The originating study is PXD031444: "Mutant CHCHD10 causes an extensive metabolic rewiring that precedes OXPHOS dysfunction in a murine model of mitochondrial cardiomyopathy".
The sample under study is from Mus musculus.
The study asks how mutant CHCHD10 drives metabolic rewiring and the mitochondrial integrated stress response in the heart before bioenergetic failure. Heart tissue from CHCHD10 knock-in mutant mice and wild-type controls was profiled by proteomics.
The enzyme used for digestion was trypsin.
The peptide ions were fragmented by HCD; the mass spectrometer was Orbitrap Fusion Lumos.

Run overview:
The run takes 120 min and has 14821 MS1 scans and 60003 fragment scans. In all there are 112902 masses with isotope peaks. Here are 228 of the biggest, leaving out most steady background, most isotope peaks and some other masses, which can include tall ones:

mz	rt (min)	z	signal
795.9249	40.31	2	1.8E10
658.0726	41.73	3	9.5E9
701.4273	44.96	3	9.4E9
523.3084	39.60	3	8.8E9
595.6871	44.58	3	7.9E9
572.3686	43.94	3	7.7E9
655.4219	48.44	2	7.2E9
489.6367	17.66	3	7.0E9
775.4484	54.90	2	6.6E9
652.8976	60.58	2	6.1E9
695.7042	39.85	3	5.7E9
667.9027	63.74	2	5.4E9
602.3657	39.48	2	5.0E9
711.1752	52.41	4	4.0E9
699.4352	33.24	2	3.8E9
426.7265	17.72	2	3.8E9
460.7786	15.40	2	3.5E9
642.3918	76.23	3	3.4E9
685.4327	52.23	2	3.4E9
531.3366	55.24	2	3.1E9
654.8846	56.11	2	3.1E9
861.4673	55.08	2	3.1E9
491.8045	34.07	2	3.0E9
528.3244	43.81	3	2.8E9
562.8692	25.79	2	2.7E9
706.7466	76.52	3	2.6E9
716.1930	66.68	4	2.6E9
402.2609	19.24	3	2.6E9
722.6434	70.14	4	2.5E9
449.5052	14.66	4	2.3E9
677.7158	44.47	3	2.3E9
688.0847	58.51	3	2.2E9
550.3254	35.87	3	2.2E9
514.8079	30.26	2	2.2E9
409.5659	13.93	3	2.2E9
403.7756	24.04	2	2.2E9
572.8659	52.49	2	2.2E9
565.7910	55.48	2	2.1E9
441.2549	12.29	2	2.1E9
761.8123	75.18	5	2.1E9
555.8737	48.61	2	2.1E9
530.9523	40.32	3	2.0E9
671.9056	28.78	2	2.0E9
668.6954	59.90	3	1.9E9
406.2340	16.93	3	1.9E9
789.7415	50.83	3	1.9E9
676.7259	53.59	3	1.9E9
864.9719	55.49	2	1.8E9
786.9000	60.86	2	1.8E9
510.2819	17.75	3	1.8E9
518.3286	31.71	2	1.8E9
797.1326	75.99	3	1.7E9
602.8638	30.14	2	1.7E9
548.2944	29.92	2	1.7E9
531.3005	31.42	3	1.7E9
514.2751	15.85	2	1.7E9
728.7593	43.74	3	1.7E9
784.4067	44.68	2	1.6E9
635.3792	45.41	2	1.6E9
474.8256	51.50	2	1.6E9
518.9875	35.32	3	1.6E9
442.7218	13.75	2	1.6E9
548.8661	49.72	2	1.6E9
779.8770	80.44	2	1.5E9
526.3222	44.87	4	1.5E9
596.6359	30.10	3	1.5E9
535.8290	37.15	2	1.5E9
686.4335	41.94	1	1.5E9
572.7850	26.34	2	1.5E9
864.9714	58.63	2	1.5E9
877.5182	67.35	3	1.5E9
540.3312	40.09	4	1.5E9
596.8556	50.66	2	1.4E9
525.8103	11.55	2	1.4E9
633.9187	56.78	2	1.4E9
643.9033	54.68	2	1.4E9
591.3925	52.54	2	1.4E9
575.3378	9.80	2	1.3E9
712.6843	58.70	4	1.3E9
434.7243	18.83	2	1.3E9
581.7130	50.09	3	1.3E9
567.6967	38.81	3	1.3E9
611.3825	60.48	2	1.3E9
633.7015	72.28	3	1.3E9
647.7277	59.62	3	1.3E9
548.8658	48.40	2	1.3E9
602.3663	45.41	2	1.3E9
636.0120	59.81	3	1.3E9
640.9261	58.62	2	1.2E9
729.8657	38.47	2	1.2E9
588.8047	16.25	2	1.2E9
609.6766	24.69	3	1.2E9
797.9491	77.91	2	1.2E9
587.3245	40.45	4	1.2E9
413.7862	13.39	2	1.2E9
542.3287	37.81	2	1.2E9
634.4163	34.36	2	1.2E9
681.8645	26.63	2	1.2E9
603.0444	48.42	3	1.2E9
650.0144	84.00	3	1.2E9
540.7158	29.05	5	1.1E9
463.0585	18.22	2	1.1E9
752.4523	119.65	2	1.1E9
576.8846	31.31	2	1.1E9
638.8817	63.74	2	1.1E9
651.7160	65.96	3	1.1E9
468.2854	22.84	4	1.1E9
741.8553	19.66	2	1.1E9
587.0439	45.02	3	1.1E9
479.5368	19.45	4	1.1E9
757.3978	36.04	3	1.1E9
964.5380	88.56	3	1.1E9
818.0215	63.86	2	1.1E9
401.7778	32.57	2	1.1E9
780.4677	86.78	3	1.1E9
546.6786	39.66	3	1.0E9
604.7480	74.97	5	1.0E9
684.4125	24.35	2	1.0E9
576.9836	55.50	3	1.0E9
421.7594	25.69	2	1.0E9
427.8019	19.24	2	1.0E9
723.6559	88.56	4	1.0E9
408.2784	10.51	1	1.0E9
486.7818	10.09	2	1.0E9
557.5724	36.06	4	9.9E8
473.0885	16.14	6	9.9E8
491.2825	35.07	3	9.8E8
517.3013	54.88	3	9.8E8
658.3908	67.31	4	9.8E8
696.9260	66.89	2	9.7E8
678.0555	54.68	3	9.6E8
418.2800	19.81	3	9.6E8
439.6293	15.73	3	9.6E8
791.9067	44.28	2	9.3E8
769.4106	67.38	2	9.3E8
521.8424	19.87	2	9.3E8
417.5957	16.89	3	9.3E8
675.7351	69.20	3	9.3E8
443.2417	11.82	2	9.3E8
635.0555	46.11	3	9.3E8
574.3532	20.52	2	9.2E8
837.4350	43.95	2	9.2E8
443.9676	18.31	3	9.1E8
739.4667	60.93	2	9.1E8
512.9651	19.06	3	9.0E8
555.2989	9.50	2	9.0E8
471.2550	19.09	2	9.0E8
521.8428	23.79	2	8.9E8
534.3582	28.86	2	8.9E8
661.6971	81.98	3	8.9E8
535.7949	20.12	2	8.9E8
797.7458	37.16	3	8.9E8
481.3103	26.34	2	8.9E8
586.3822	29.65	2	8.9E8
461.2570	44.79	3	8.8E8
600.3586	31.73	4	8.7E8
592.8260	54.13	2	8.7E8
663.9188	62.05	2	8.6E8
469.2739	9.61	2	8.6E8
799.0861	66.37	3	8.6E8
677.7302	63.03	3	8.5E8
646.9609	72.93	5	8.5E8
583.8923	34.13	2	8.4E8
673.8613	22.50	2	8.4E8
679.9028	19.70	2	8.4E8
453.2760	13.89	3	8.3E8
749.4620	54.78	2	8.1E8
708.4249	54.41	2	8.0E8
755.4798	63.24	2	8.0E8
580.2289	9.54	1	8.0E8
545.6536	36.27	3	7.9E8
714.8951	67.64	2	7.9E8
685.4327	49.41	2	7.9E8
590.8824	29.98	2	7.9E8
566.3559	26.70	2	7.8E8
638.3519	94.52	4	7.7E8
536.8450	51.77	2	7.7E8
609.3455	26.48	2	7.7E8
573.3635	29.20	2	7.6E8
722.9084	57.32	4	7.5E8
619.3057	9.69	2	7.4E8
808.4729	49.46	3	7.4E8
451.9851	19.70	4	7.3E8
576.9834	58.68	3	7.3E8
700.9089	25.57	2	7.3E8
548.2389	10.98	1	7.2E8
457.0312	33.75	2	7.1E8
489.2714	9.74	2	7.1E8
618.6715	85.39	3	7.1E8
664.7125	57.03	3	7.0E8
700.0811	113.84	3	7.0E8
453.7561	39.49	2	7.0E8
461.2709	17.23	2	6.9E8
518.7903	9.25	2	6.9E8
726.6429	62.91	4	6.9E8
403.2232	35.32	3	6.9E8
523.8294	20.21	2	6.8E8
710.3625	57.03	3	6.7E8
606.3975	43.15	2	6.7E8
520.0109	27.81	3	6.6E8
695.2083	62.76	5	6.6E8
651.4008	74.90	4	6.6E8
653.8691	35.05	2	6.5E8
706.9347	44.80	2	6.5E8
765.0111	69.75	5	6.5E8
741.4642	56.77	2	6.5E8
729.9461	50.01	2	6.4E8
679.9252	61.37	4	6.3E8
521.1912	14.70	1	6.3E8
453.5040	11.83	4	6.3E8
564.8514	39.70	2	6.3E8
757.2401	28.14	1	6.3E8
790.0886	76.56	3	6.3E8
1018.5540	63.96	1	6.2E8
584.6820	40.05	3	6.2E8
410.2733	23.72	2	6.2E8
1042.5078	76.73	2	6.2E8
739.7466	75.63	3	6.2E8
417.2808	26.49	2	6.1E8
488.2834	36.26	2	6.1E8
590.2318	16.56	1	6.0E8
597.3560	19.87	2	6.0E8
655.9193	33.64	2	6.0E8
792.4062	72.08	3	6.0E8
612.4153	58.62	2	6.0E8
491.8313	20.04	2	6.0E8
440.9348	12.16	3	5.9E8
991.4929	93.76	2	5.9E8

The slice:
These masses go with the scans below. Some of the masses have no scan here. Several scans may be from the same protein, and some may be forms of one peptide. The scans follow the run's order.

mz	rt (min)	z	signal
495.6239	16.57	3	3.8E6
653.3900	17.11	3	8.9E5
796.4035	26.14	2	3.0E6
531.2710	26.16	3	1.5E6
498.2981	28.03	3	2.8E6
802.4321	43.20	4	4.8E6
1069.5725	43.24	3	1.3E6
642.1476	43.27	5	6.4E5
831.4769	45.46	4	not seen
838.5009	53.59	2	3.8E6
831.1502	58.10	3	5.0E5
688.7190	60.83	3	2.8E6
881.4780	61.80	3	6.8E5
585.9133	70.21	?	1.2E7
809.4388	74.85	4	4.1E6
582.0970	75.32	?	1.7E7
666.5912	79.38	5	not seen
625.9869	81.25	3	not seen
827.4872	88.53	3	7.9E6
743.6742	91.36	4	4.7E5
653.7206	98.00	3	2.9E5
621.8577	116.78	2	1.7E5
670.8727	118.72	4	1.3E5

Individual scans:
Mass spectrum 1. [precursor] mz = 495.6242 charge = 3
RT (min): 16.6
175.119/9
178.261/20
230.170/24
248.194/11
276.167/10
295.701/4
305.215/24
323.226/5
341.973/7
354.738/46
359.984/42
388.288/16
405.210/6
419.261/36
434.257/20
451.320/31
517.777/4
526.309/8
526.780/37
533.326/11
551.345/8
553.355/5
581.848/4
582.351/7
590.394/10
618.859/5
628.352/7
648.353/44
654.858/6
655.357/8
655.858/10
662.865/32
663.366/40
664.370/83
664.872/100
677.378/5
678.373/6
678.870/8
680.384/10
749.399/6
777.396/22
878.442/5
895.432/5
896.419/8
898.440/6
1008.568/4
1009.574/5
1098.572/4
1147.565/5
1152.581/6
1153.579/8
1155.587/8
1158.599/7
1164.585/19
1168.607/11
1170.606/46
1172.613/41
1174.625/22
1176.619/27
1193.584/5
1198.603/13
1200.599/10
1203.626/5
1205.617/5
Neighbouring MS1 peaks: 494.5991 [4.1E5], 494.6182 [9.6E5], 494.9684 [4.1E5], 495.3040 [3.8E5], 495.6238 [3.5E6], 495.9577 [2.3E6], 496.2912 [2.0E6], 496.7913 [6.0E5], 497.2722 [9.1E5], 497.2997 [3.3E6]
Peak labels: y1 451.320, y3²⁺ 354.738, y4²⁺ 419.261, y6²⁺ 526.309, b1 434.257, b2 533.326, b3 648.353, b4 777.396, b5 878.442, b6²⁺ 517.777, y2-NH3 590.394, y2-NH3²⁺ 295.701, a4 749.399, intact tag 305.215
Top hit: (tmtpro)-EVDETRK(tmtpro)
Match confidence: 99%

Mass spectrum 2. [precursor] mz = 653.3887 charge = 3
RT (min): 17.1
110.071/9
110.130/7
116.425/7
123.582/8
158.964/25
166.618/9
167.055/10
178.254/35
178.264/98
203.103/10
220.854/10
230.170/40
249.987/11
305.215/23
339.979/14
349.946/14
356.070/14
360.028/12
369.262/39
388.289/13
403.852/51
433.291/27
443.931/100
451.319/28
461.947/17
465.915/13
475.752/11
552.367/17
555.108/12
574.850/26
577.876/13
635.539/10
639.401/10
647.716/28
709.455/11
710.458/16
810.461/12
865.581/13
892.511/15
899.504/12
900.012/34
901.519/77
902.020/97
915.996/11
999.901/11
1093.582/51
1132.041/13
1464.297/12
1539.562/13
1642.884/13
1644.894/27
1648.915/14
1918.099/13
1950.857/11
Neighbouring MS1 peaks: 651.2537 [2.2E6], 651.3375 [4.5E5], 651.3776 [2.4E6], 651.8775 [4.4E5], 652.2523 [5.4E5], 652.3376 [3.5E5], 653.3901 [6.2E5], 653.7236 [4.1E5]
Peak labels: y1 451.319, y2 552.367, y3 639.401, y5 810.461, y8 1093.582, b1²⁺ 369.262, b2 865.581, b2²⁺ 433.291, b5²⁺ 574.850, precursor-NH3³⁺ 647.716, intact tag 305.215
Top hit: (tmtpro)-K(tmtpro)QPGEGNSTK(tmtpro)
Match confidence: 99%

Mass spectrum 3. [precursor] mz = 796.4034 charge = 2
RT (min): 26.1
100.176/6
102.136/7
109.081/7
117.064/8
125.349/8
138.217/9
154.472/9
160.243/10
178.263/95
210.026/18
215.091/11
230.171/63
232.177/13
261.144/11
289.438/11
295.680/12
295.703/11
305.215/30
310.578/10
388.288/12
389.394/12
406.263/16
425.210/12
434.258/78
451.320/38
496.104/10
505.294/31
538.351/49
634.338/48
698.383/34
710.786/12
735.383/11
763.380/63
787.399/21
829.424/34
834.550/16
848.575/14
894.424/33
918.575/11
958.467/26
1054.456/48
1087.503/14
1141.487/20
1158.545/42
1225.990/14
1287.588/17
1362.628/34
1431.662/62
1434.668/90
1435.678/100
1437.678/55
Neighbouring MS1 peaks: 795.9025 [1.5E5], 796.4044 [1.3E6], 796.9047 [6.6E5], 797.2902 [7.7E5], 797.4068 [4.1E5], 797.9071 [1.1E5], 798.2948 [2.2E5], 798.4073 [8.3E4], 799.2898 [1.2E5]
Peak labels: y1 451.320, y2 538.351, y3 698.383, y4 829.424, y5 958.467, y6 1087.503, y7 1158.545, b1 434.258, b2 505.294, b3 634.338, b4 763.380, b5 894.424, b6 1054.456, b7 1141.487, a1 406.263, a4 735.383, precursor-H2O²⁺ 787.399, intact tag 305.215
Top hit: (tmtpro)-EAEEMC(cam)SK(tmtpro)
Match confidence: 99%

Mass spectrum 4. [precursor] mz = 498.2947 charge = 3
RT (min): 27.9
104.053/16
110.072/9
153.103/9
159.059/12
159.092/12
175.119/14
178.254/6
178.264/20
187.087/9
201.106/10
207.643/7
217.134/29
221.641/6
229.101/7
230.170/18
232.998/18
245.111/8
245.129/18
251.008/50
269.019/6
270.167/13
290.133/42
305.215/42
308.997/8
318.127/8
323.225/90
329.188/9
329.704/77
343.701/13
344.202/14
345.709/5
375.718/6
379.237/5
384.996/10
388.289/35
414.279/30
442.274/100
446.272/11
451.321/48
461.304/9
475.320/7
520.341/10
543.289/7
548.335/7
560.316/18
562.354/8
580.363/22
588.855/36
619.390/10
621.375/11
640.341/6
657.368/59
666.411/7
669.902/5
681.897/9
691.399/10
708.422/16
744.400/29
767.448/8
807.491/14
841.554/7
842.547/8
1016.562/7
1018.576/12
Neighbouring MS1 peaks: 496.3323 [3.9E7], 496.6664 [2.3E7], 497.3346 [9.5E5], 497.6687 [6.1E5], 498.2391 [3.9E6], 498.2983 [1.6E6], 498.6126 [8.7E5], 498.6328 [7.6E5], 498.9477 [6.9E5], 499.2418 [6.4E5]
Peak labels: y1 451.321, y2 580.363, y3 708.422, y4 807.491, b1 442.274, b1²⁺ 221.641, b2²⁺ 270.167, b3²⁺ 343.701, y2-H2O 562.354, y3-NH3 691.399, y3-H2O²⁺ 345.709, b4-H2O 767.448, a1 414.279, immonium H 110.072, intact tag 305.215
Top hit: (tmtpro)-HPFVQEK(tmtpro)
Match confidence: 90%

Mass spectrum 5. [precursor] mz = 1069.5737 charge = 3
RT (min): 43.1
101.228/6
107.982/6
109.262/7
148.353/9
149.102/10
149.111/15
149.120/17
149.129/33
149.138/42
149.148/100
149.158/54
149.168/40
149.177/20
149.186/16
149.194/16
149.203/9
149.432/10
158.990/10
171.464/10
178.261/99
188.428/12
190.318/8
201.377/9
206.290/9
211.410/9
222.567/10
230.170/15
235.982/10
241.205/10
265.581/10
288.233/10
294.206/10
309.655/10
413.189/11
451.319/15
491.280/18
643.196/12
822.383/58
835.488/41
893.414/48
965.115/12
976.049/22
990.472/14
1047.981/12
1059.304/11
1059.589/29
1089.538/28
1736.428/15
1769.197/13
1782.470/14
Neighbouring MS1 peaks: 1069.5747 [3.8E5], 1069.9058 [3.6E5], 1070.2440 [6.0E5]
Peak labels: y1 451.319, y5 835.488, y15²⁺ 1059.589, b2 491.280, b5 822.383, b6 893.414, b7 990.472, b8 1089.538
Top hit: (tmtpro)-ADTDDAPVPAPAGDQK(tmtpro)DVPASEK(tmtpro)
Match confidence: 90%

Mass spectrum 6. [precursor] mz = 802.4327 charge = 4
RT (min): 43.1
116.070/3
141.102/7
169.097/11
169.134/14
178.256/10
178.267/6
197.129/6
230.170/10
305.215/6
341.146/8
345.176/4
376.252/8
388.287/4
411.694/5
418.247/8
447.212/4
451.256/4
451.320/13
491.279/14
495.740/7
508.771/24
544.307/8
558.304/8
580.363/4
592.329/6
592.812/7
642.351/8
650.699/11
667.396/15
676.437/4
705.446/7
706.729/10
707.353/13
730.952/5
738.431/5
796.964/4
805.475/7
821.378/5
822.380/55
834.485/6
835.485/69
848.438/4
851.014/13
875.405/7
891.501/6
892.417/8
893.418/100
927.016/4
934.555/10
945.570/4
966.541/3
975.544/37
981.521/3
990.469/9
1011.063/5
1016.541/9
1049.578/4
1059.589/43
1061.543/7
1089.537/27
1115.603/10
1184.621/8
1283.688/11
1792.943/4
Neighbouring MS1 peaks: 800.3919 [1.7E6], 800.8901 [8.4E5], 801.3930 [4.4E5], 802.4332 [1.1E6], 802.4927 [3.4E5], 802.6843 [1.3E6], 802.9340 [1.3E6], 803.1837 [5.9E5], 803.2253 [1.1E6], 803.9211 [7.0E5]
Same neutral mass as scan 5, in a different charge state and at about the same time. Shared peaks include that scan's b2, b5, b6, b7, b8, y1, y5 and y15²⁺.
Peak labels: y1 451.320, y2 580.363, y3 667.396, y4 738.431, y5 835.485, y5²⁺ 418.247, y6 934.555, y7 1049.578, y9²⁺ 805.475, y11²⁺ 891.501, y12²⁺ 927.016, y13²⁺ 975.544, y13³⁺ 650.699, y14²⁺ 1011.063, y15²⁺ 1059.589, y15³⁺ 706.729, b1 376.252, b2 491.279, b3 592.329, b4 707.353, b5 822.380, b6 893.418, b7 990.469, b8 1089.537, y9-NH3²⁺ 796.964, y13-H2O²⁺ 966.541, b6-H2O 875.405, a8 1061.543, int AP-CO 141.102, int AP 169.097, int PV-CO 169.134, int PV 197.129, int PAGD 341.146, intact tag 305.215
Top hit: (tmtpro)-ADTDDAPVPAPAGDQK(tmtpro)DVPASEK(tmtpro)
Match confidence: 99%

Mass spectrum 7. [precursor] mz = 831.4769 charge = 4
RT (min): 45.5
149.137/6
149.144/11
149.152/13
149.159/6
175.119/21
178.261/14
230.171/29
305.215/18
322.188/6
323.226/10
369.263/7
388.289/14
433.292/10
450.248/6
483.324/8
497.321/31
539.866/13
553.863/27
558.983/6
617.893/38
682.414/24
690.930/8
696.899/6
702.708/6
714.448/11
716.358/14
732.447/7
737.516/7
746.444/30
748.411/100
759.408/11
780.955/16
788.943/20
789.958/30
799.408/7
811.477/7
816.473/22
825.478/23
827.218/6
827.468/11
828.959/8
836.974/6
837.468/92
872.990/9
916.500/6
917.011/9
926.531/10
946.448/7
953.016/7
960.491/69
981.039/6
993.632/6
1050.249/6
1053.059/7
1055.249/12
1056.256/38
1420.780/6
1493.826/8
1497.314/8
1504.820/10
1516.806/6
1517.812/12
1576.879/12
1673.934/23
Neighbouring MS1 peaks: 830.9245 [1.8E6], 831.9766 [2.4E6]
Peak labels: y1 175.119, y2 322.188, y3 450.248, y6 748.411, y8 960.491, y9²⁺ 696.899, y11 1576.879, y11²⁺ 788.943, y12 1673.934, y12²⁺ 837.468, y13²⁺ 872.990, y14²⁺ 916.500, b1 737.516, b1²⁺ 369.263, b2²⁺ 433.292, b3 993.632, b3²⁺ 497.321, b4²⁺ 553.863, b5²⁺ 617.893, b6²⁺ 682.414, b7²⁺ 746.444, b8²⁺ 789.958, b9²⁺ 825.478, b20³⁺ 1050.249, y12-NH3²⁺ 828.959, b8-H2O²⁺ 780.955, b9-H2O²⁺ 816.473, precursor-NH3⁴⁺ 827.218, int PPSK(tmtpro) 714.448, int PPSK(tmtpro)PD 926.531, intact tag 305.215, precursor-NH3⁴⁺+i 827.468
Top hit: (tmtpro)-K(tmtpro)QQLQEQSAPPSK(tmtpro)PDGQLQFR
Match confidence: 99%

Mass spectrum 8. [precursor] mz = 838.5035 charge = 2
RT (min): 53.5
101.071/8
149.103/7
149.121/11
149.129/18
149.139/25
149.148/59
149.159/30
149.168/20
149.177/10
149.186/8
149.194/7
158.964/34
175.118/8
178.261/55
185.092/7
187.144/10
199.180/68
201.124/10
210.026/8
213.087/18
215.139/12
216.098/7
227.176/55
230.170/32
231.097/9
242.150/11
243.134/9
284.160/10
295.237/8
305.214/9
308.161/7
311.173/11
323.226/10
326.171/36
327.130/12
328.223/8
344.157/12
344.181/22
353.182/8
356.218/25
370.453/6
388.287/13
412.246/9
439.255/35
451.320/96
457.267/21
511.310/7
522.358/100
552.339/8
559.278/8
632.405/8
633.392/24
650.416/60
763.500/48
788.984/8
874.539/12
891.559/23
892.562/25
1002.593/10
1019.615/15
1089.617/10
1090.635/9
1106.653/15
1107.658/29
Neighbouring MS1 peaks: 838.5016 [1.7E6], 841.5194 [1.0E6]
Peak labels: y1 451.320, y2 522.358, y3 650.416, y4 763.500, y5 891.559, y6 1019.615, y7 1106.653, b2 227.176, b3 356.218, b4 457.267, y3-H2O 632.405, y3-NH3 633.392, y5-NH3 874.539, y6-NH3 1002.593, y7-NH3 1089.617, b4-H2O 439.255, b5-H2O 552.339, a2 199.180, a3 328.223, int TL-CO 187.144, int LS 201.124, int ET-H2O 213.087, int TL 215.139, int SQ 216.098, int ET 231.097, int QL 242.150, int IE 243.134, int IET-H2O 326.171, int SQQ 344.157, int IET 344.181, immonium Q 101.071, intact tag 305.214, y5+i 892.562
Top hit: IIETLSQQLQAK(tmtpro)
Match confidence: 99%

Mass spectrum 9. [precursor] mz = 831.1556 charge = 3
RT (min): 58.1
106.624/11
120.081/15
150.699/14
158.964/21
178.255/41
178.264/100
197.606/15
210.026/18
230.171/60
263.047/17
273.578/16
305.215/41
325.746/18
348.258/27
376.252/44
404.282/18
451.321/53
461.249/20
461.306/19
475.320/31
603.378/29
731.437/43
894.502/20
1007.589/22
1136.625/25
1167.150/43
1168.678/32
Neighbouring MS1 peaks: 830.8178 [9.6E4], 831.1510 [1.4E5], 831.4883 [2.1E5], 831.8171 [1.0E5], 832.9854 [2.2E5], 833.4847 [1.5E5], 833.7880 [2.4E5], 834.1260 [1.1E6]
Peak labels: y1 451.321, b1 376.252, b2 475.320, b3 603.378, b4 731.437, b5 894.502, b6 1007.589, b7 1136.625, a1 348.258, intact tag 305.215
Top hit: (tmtpro)-AVQQYLEETQNK(tmtpro)K(tmtpro)
Match confidence: 90%

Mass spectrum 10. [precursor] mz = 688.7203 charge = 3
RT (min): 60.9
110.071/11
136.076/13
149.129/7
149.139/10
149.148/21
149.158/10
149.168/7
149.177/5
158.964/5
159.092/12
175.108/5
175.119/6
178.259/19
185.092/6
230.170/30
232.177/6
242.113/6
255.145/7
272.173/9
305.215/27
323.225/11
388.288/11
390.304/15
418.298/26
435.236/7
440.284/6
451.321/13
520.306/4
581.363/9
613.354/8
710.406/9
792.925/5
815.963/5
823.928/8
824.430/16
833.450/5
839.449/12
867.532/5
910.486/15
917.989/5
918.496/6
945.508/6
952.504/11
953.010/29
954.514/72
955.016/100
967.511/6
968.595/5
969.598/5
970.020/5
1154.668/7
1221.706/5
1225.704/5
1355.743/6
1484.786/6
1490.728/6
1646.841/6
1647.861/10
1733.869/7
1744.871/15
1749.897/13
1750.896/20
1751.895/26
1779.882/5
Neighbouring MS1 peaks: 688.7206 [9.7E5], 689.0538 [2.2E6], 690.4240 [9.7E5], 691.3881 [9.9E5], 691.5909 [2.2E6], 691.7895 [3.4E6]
Peak labels: y1 175.119, y2 272.173, y3 435.236, y4 867.532, y5 968.595, y6 1154.668, y7 1225.704, y7²⁺ 613.354, y10 1646.841, y10²⁺ 823.928, b1 418.298, b2 581.363, b3 710.406, b4 839.449, b5 910.486, y2-NH3 255.145, a1 390.304, immonium Y 136.076, immonium W 159.092, intact tag 305.215, y10²⁺+i 824.430, y5+i 969.598
Top hit: (tmtpro)-IYEEAWTK(tmtpro)YPR
Match confidence: 99%

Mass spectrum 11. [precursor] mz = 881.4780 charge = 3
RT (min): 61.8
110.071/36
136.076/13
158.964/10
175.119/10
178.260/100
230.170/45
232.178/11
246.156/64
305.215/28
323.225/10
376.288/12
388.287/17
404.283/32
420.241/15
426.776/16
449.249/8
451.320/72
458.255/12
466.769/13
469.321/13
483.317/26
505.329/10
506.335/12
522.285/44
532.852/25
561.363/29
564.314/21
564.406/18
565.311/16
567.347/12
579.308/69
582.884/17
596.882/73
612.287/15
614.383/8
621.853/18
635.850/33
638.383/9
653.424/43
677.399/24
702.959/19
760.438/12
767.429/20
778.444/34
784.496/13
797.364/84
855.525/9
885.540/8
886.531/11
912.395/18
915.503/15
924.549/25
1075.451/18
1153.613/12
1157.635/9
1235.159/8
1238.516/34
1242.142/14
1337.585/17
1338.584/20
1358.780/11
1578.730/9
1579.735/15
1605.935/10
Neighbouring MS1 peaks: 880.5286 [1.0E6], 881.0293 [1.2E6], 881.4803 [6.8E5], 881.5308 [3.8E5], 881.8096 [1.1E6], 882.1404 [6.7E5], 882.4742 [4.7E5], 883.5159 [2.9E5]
Peak labels: y1 175.119, y2 246.156, y5 612.287, y7 797.364, y8 912.395, y9 1075.451, y10 1238.516, y11 1337.585, y14 1578.730, b1 420.241, b2²⁺ 426.776, b3²⁺ 483.317, b4²⁺ 532.852, b5²⁺ 561.363, b6²⁺ 596.882, b7²⁺ 653.424, b8²⁺ 702.959, b9²⁺ 784.496, immonium H 110.071, immonium Y 136.076, intact tag 305.215, y11+i 1338.584, y14+i 1579.735
Top hit: (tmtpro)-DK(tmtpro)LVGAIVYYDGQHNDAR
Match confidence: 99%

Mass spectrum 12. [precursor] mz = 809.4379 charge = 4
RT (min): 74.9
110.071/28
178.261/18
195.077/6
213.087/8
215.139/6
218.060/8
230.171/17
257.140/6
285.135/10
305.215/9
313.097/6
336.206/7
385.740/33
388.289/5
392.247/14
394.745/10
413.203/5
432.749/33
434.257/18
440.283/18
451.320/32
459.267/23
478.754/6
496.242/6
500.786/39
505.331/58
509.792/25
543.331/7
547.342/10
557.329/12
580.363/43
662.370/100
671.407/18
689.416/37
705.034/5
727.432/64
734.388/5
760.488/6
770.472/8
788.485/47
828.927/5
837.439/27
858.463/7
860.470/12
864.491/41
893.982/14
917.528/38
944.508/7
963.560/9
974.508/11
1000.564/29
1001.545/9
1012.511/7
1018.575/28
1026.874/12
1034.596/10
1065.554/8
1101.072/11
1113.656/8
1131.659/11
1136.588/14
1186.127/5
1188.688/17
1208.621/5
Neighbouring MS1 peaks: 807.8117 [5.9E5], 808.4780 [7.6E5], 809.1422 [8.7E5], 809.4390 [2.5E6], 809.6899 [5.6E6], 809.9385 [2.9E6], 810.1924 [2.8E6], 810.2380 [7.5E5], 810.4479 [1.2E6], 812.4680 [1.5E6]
Peak labels: y1 451.320, y2 580.363, y3 727.432, y4 864.491, y4²⁺ 432.749, b1 392.247, b11²⁺ 893.982, b12²⁺ 944.508, b16²⁺ 1186.127, int PSID 413.203, immonium H 110.071, intact tag 305.215
Top hit: (tmtpro)-SQK(tmtpro)GDSPSIDYTELLQHFEK(tmtpro)
Match confidence: 90%

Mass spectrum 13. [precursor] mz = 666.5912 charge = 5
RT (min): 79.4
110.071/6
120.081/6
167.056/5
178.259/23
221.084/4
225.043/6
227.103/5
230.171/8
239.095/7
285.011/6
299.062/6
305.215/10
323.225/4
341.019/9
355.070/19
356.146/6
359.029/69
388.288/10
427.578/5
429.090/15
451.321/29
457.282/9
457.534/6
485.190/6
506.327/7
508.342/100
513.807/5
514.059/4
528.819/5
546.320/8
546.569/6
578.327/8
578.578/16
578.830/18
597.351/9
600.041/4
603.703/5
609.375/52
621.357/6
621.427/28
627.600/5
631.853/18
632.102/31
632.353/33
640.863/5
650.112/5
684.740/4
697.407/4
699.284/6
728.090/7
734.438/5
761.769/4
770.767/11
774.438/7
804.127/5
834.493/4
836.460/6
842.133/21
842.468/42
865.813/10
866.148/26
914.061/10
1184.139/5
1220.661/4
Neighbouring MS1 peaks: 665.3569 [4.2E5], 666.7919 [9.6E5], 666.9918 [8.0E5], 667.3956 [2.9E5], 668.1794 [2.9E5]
Peak labels: y1 451.321, y2 508.342, y3 621.427, b6²⁺ 528.819, b7²⁺ 597.351, b8²⁺ 640.863, b8³⁺ 427.578, b9²⁺ 697.407, b10³⁺ 609.375, b12³⁺ 684.740, b14³⁺ 770.767, b16³⁺ 842.133, b17³⁺ 865.813, b8-H2O²⁺ 631.853, b8-NH3²⁺ 632.353, int PE 227.103, int PEE 356.146, int PEEE 485.190, int PEEEVD 699.284, immonium H 110.071, intact tag 305.215, b16³⁺+i 842.468, b17³⁺+i 866.148
Top hit: (tmtpro)-RPIAQWHSLK(tmtpro)PEEEVDALLGK(tmtpro)
Match confidence: 99%

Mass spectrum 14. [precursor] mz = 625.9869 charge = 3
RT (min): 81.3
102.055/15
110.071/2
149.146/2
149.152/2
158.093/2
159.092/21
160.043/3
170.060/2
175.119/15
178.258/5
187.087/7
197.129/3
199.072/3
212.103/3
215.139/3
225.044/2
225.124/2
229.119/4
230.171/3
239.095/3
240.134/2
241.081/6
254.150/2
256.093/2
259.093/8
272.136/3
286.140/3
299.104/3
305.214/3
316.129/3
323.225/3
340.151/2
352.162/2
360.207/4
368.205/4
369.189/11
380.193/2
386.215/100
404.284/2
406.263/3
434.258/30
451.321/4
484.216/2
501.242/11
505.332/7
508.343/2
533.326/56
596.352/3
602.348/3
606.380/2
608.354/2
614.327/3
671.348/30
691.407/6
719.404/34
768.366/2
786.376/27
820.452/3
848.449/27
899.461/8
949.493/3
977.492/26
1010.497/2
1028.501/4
Peak labels: y1 175.119, y3 386.215, y4 501.242, y5 614.327, y6 671.348, y7 786.376, y8 899.461, y9 1028.501, b1 434.258, b2 533.326, b3 719.404, b4 848.449, b5 977.492, y1-NH3 158.093, y2-NH3 272.136, y3-H2O 368.205, y3-NH3 369.189, y4-NH3 484.216, y7-H2O 768.366, y9-H2O 1010.497, a1 406.263, a2 505.332, a3 691.407, a4 820.452, a5 949.493, int PN 212.103, int LD 229.119, int EE-H2O 241.081, int EE 259.093, int LDG 286.140, int WE 316.129, immonium E 102.055, immonium W 159.092, intact tag 305.214
Top hit: (tmtpro)-EVWEELDGLDPNR
Match confidence: 99%

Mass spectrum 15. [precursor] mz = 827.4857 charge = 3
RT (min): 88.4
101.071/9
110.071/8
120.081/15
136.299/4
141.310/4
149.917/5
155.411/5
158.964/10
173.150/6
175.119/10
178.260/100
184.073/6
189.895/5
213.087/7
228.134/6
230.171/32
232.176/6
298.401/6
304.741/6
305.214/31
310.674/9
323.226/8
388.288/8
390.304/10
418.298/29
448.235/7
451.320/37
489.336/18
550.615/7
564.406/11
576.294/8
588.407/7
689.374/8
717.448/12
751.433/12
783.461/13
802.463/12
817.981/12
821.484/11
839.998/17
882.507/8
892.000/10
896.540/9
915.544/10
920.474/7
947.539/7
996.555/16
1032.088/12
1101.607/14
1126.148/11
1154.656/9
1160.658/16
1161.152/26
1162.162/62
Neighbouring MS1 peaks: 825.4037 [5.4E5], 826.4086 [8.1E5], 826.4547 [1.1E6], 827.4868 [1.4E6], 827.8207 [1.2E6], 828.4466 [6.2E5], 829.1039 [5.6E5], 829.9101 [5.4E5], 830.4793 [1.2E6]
Peak labels: y1 175.119, y3 448.235, y4 576.294, y5 689.374, y6 802.463, y7 915.544, y9 1101.607, y11²⁺ 817.981, y12²⁺ 882.507, y14²⁺ 996.555, y15²⁺ 1032.088, b1 418.298, b2 489.336, b3 588.407, b4 717.448, b6 947.539, b9²⁺ 783.461, b10²⁺ 839.998, b11²⁺ 896.540, a1 390.304, precursor-H2O³⁺ 821.484, immonium Q 101.071, intact tag 305.214
Top hit: (tmtpro)-LAVEETK(tmtpro)GELLLQLC(cam)R
Match confidence: 99%

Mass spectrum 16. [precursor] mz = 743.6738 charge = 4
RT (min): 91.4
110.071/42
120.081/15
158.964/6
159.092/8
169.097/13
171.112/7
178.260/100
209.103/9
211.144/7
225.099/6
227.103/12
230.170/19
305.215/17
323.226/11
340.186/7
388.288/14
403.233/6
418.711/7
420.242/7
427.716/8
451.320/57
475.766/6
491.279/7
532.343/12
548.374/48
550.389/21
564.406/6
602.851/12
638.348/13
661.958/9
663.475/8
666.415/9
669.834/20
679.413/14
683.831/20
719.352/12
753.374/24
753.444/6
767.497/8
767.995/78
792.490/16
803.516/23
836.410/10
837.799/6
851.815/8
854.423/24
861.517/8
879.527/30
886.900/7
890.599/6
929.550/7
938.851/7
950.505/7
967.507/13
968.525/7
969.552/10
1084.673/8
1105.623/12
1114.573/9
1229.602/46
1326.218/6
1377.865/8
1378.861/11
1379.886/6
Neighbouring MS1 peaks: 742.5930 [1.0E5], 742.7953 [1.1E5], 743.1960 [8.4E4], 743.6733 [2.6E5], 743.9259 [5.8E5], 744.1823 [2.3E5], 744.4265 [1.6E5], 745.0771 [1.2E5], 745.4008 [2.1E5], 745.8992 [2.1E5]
Peak labels: y1 451.320, y2 550.389, y3 663.475, y5 890.599, y6²⁺ 661.958, y8²⁺ 767.995, y9²⁺ 803.516, y11²⁺ 929.550, b1 420.242, b2 491.279, b3 638.348, b4 753.374, b5 854.423, b6 967.507, b7 1114.573, b8 1229.602, b9²⁺ 683.831, b10²⁺ 719.352, b5-H2O 836.410, int AP 169.097, int HA 209.103, immonium H 110.071, immonium F 120.081, intact tag 305.215
Top hit: (tmtpro)-DAFDTLFDHAPDK(tmtpro)LNLVK(tmtpro)
Match confidence: 99%

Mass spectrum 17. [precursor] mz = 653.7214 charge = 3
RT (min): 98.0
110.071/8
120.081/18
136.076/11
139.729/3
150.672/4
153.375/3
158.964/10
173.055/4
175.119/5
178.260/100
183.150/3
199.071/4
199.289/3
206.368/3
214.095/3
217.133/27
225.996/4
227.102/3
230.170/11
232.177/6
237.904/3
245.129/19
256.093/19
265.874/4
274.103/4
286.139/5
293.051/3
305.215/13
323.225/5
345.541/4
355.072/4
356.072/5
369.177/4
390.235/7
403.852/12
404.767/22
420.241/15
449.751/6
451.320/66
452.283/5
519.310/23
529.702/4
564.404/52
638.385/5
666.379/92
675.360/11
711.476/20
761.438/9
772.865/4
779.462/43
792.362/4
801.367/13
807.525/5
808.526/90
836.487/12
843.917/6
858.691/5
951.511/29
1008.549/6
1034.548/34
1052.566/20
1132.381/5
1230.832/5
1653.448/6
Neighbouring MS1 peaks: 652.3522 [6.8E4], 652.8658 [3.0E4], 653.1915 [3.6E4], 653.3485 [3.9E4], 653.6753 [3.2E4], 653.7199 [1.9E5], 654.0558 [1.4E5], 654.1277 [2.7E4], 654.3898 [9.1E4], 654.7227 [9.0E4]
Peak labels: y1 451.320, y2 564.404, y3 711.476, y4 808.526, y4²⁺ 404.767, b1 420.241, b2 519.310, b3 666.379, b4 779.462, b5 836.487, b6 951.511, b7 1052.566, b7-H2O 1034.548, a3 638.385, int GD 173.055, int PF-CO 217.133, int PF 245.129, int GDT-H2O 256.093, int GDT 274.103, int LGD 286.139, immonium F 120.081, intact tag 305.215
Top hit: (tmtpro)-DVFLGDTVPFIK(tmtpro)
Match confidence: 99%

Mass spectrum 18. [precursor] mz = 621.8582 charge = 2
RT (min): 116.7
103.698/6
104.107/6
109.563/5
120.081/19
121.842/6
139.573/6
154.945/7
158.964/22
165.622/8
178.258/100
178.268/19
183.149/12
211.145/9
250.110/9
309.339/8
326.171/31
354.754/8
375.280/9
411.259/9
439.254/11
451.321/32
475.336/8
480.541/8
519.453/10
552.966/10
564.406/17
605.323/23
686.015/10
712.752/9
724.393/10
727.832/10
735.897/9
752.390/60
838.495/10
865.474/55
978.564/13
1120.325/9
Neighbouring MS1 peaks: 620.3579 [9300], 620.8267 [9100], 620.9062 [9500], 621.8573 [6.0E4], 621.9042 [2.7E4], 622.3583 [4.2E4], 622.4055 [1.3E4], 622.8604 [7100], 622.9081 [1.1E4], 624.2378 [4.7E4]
Peak labels: no ion series assigned
Top hit: unknown

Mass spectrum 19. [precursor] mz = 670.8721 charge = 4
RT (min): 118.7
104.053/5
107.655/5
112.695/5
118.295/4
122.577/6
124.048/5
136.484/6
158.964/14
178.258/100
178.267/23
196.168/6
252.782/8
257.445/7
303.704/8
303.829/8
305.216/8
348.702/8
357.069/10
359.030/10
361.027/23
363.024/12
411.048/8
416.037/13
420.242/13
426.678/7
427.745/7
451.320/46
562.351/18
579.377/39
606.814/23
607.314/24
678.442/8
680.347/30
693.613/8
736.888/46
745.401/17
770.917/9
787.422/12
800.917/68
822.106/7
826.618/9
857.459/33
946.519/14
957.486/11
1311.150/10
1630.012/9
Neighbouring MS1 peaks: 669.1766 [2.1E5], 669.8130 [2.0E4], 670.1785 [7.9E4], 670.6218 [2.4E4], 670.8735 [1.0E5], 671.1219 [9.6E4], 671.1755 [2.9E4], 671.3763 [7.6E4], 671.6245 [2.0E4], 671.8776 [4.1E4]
Peak labels: y1 451.320, y2 579.377, y3 678.442, b1 420.242, b6 946.519, b8²⁺ 606.814, b9²⁺ 680.347, b10²⁺ 736.888, b11²⁺ 800.917, b12²⁺ 857.459, y2-NH3 562.351, b14-H2O²⁺ 957.486, immonium M 104.053, intact tag 305.216, b8²⁺+i 607.314
Top hit: (tmtpro)-N(deam)GQVELHEFLQLMSAVQK(tmtpro)
Match confidence: 99%

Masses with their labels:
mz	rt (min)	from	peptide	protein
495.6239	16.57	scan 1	(tmtpro)-EVDETRK(tmtpro)	Pfdn2
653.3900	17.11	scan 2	(tmtpro)-K(tmtpro)QPGEGNSTK(tmtpro)	Akap7
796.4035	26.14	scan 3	(tmtpro)-EAEEMC(cam)SK(tmtpro)	Naa15
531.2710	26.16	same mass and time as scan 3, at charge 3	(tmtpro)-EAEEMC(cam)SK(tmtpro)	Naa15
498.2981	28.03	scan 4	(tmtpro)-HPFVQEK(tmtpro)	Add2
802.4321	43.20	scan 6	(tmtpro)-ADTDDAPVPAPAGDQK(tmtpro)DVPASEK(tmtpro)	Nucb1
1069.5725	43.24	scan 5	(tmtpro)-ADTDDAPVPAPAGDQK(tmtpro)DVPASEK(tmtpro)	Nucb1
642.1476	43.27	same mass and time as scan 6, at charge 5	(tmtpro)-ADTDDAPVPAPAGDQK(tmtpro)DVPASEK(tmtpro)	Nucb1
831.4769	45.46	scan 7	(tmtpro)-K(tmtpro)QQLQEQSAPPSK(tmtpro)PDGQLQFR	Nucb1
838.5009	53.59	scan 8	IIETLSQQLQAK(tmtpro)	Pfdn2
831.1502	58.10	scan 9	(tmtpro)-AVQQYLEETQNK(tmtpro)K(tmtpro)	Akap7
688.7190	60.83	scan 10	(tmtpro)-IYEEAWTK(tmtpro)YPR	Naa15
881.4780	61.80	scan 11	(tmtpro)-DK(tmtpro)LVGAIVYYDGQHNDAR	Gpd2
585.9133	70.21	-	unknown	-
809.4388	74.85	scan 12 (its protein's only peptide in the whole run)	(tmtpro)-SQK(tmtpro)GDSPSIDYTELLQHFEK(tmtpro)	Vac14 (rests on one peptide)
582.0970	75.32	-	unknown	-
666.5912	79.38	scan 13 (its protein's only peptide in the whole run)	(tmtpro)-RPIAQWHSLK(tmtpro)PEEEVDALLGK(tmtpro)	Syt2 (rests on one peptide)
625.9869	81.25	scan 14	(tmtpro)-EVWEELDGLDPNR	Nucb1
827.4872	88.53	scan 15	(tmtpro)-LAVEETK(tmtpro)GELLLQLC(cam)R	Naa15
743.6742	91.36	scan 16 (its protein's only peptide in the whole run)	(tmtpro)-DAFDTLFDHAPDK(tmtpro)LNLVK(tmtpro)	Parvb (rests on one peptide)
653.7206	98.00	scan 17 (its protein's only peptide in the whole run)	(tmtpro)-DVFLGDTVPFIK(tmtpro)	Pdzd8 (rests on one peptide)
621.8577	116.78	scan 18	unknown	-
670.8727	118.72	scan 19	(tmtpro)-N(deam)GQVELHEFLQLMSAVQK(tmtpro)	Gpd2

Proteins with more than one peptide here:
- Scans 1 and 8: 2 peptides of Prefoldin subunit 2 (Pfdn2, O70591). These scans cover residues 63-69 and 100-111 of its 154 residues.
- Scans 2 and 9: 2 peptides of A-kinase anchor protein 7 isoform alpha (Akap7, O55074). These scans cover residues 44-65 of its 81 residues.
- Scans 3, 10 and 15: 3 peptides of N-alpha-acetyltransferase 15, NatA auxiliary subunit (Naa15, Q80UM3). These scans cover residues 224-239, 279-289 and 460-467 of its 865 residues.
- Scans 5, 6, 7 and 14: 3 peptides of Nucleobindin-1 (Nucb1, Q02819). These scans cover residues 229-241 and 399-442 of its 459 residues.
- Scans 11 and 19: 2 peptides of Glycerol-3-phosphate dehydrogenase, mitochondrial (Gpd2, Q64521). These scans cover residues 210-227 and 676-693 of its 727 residues.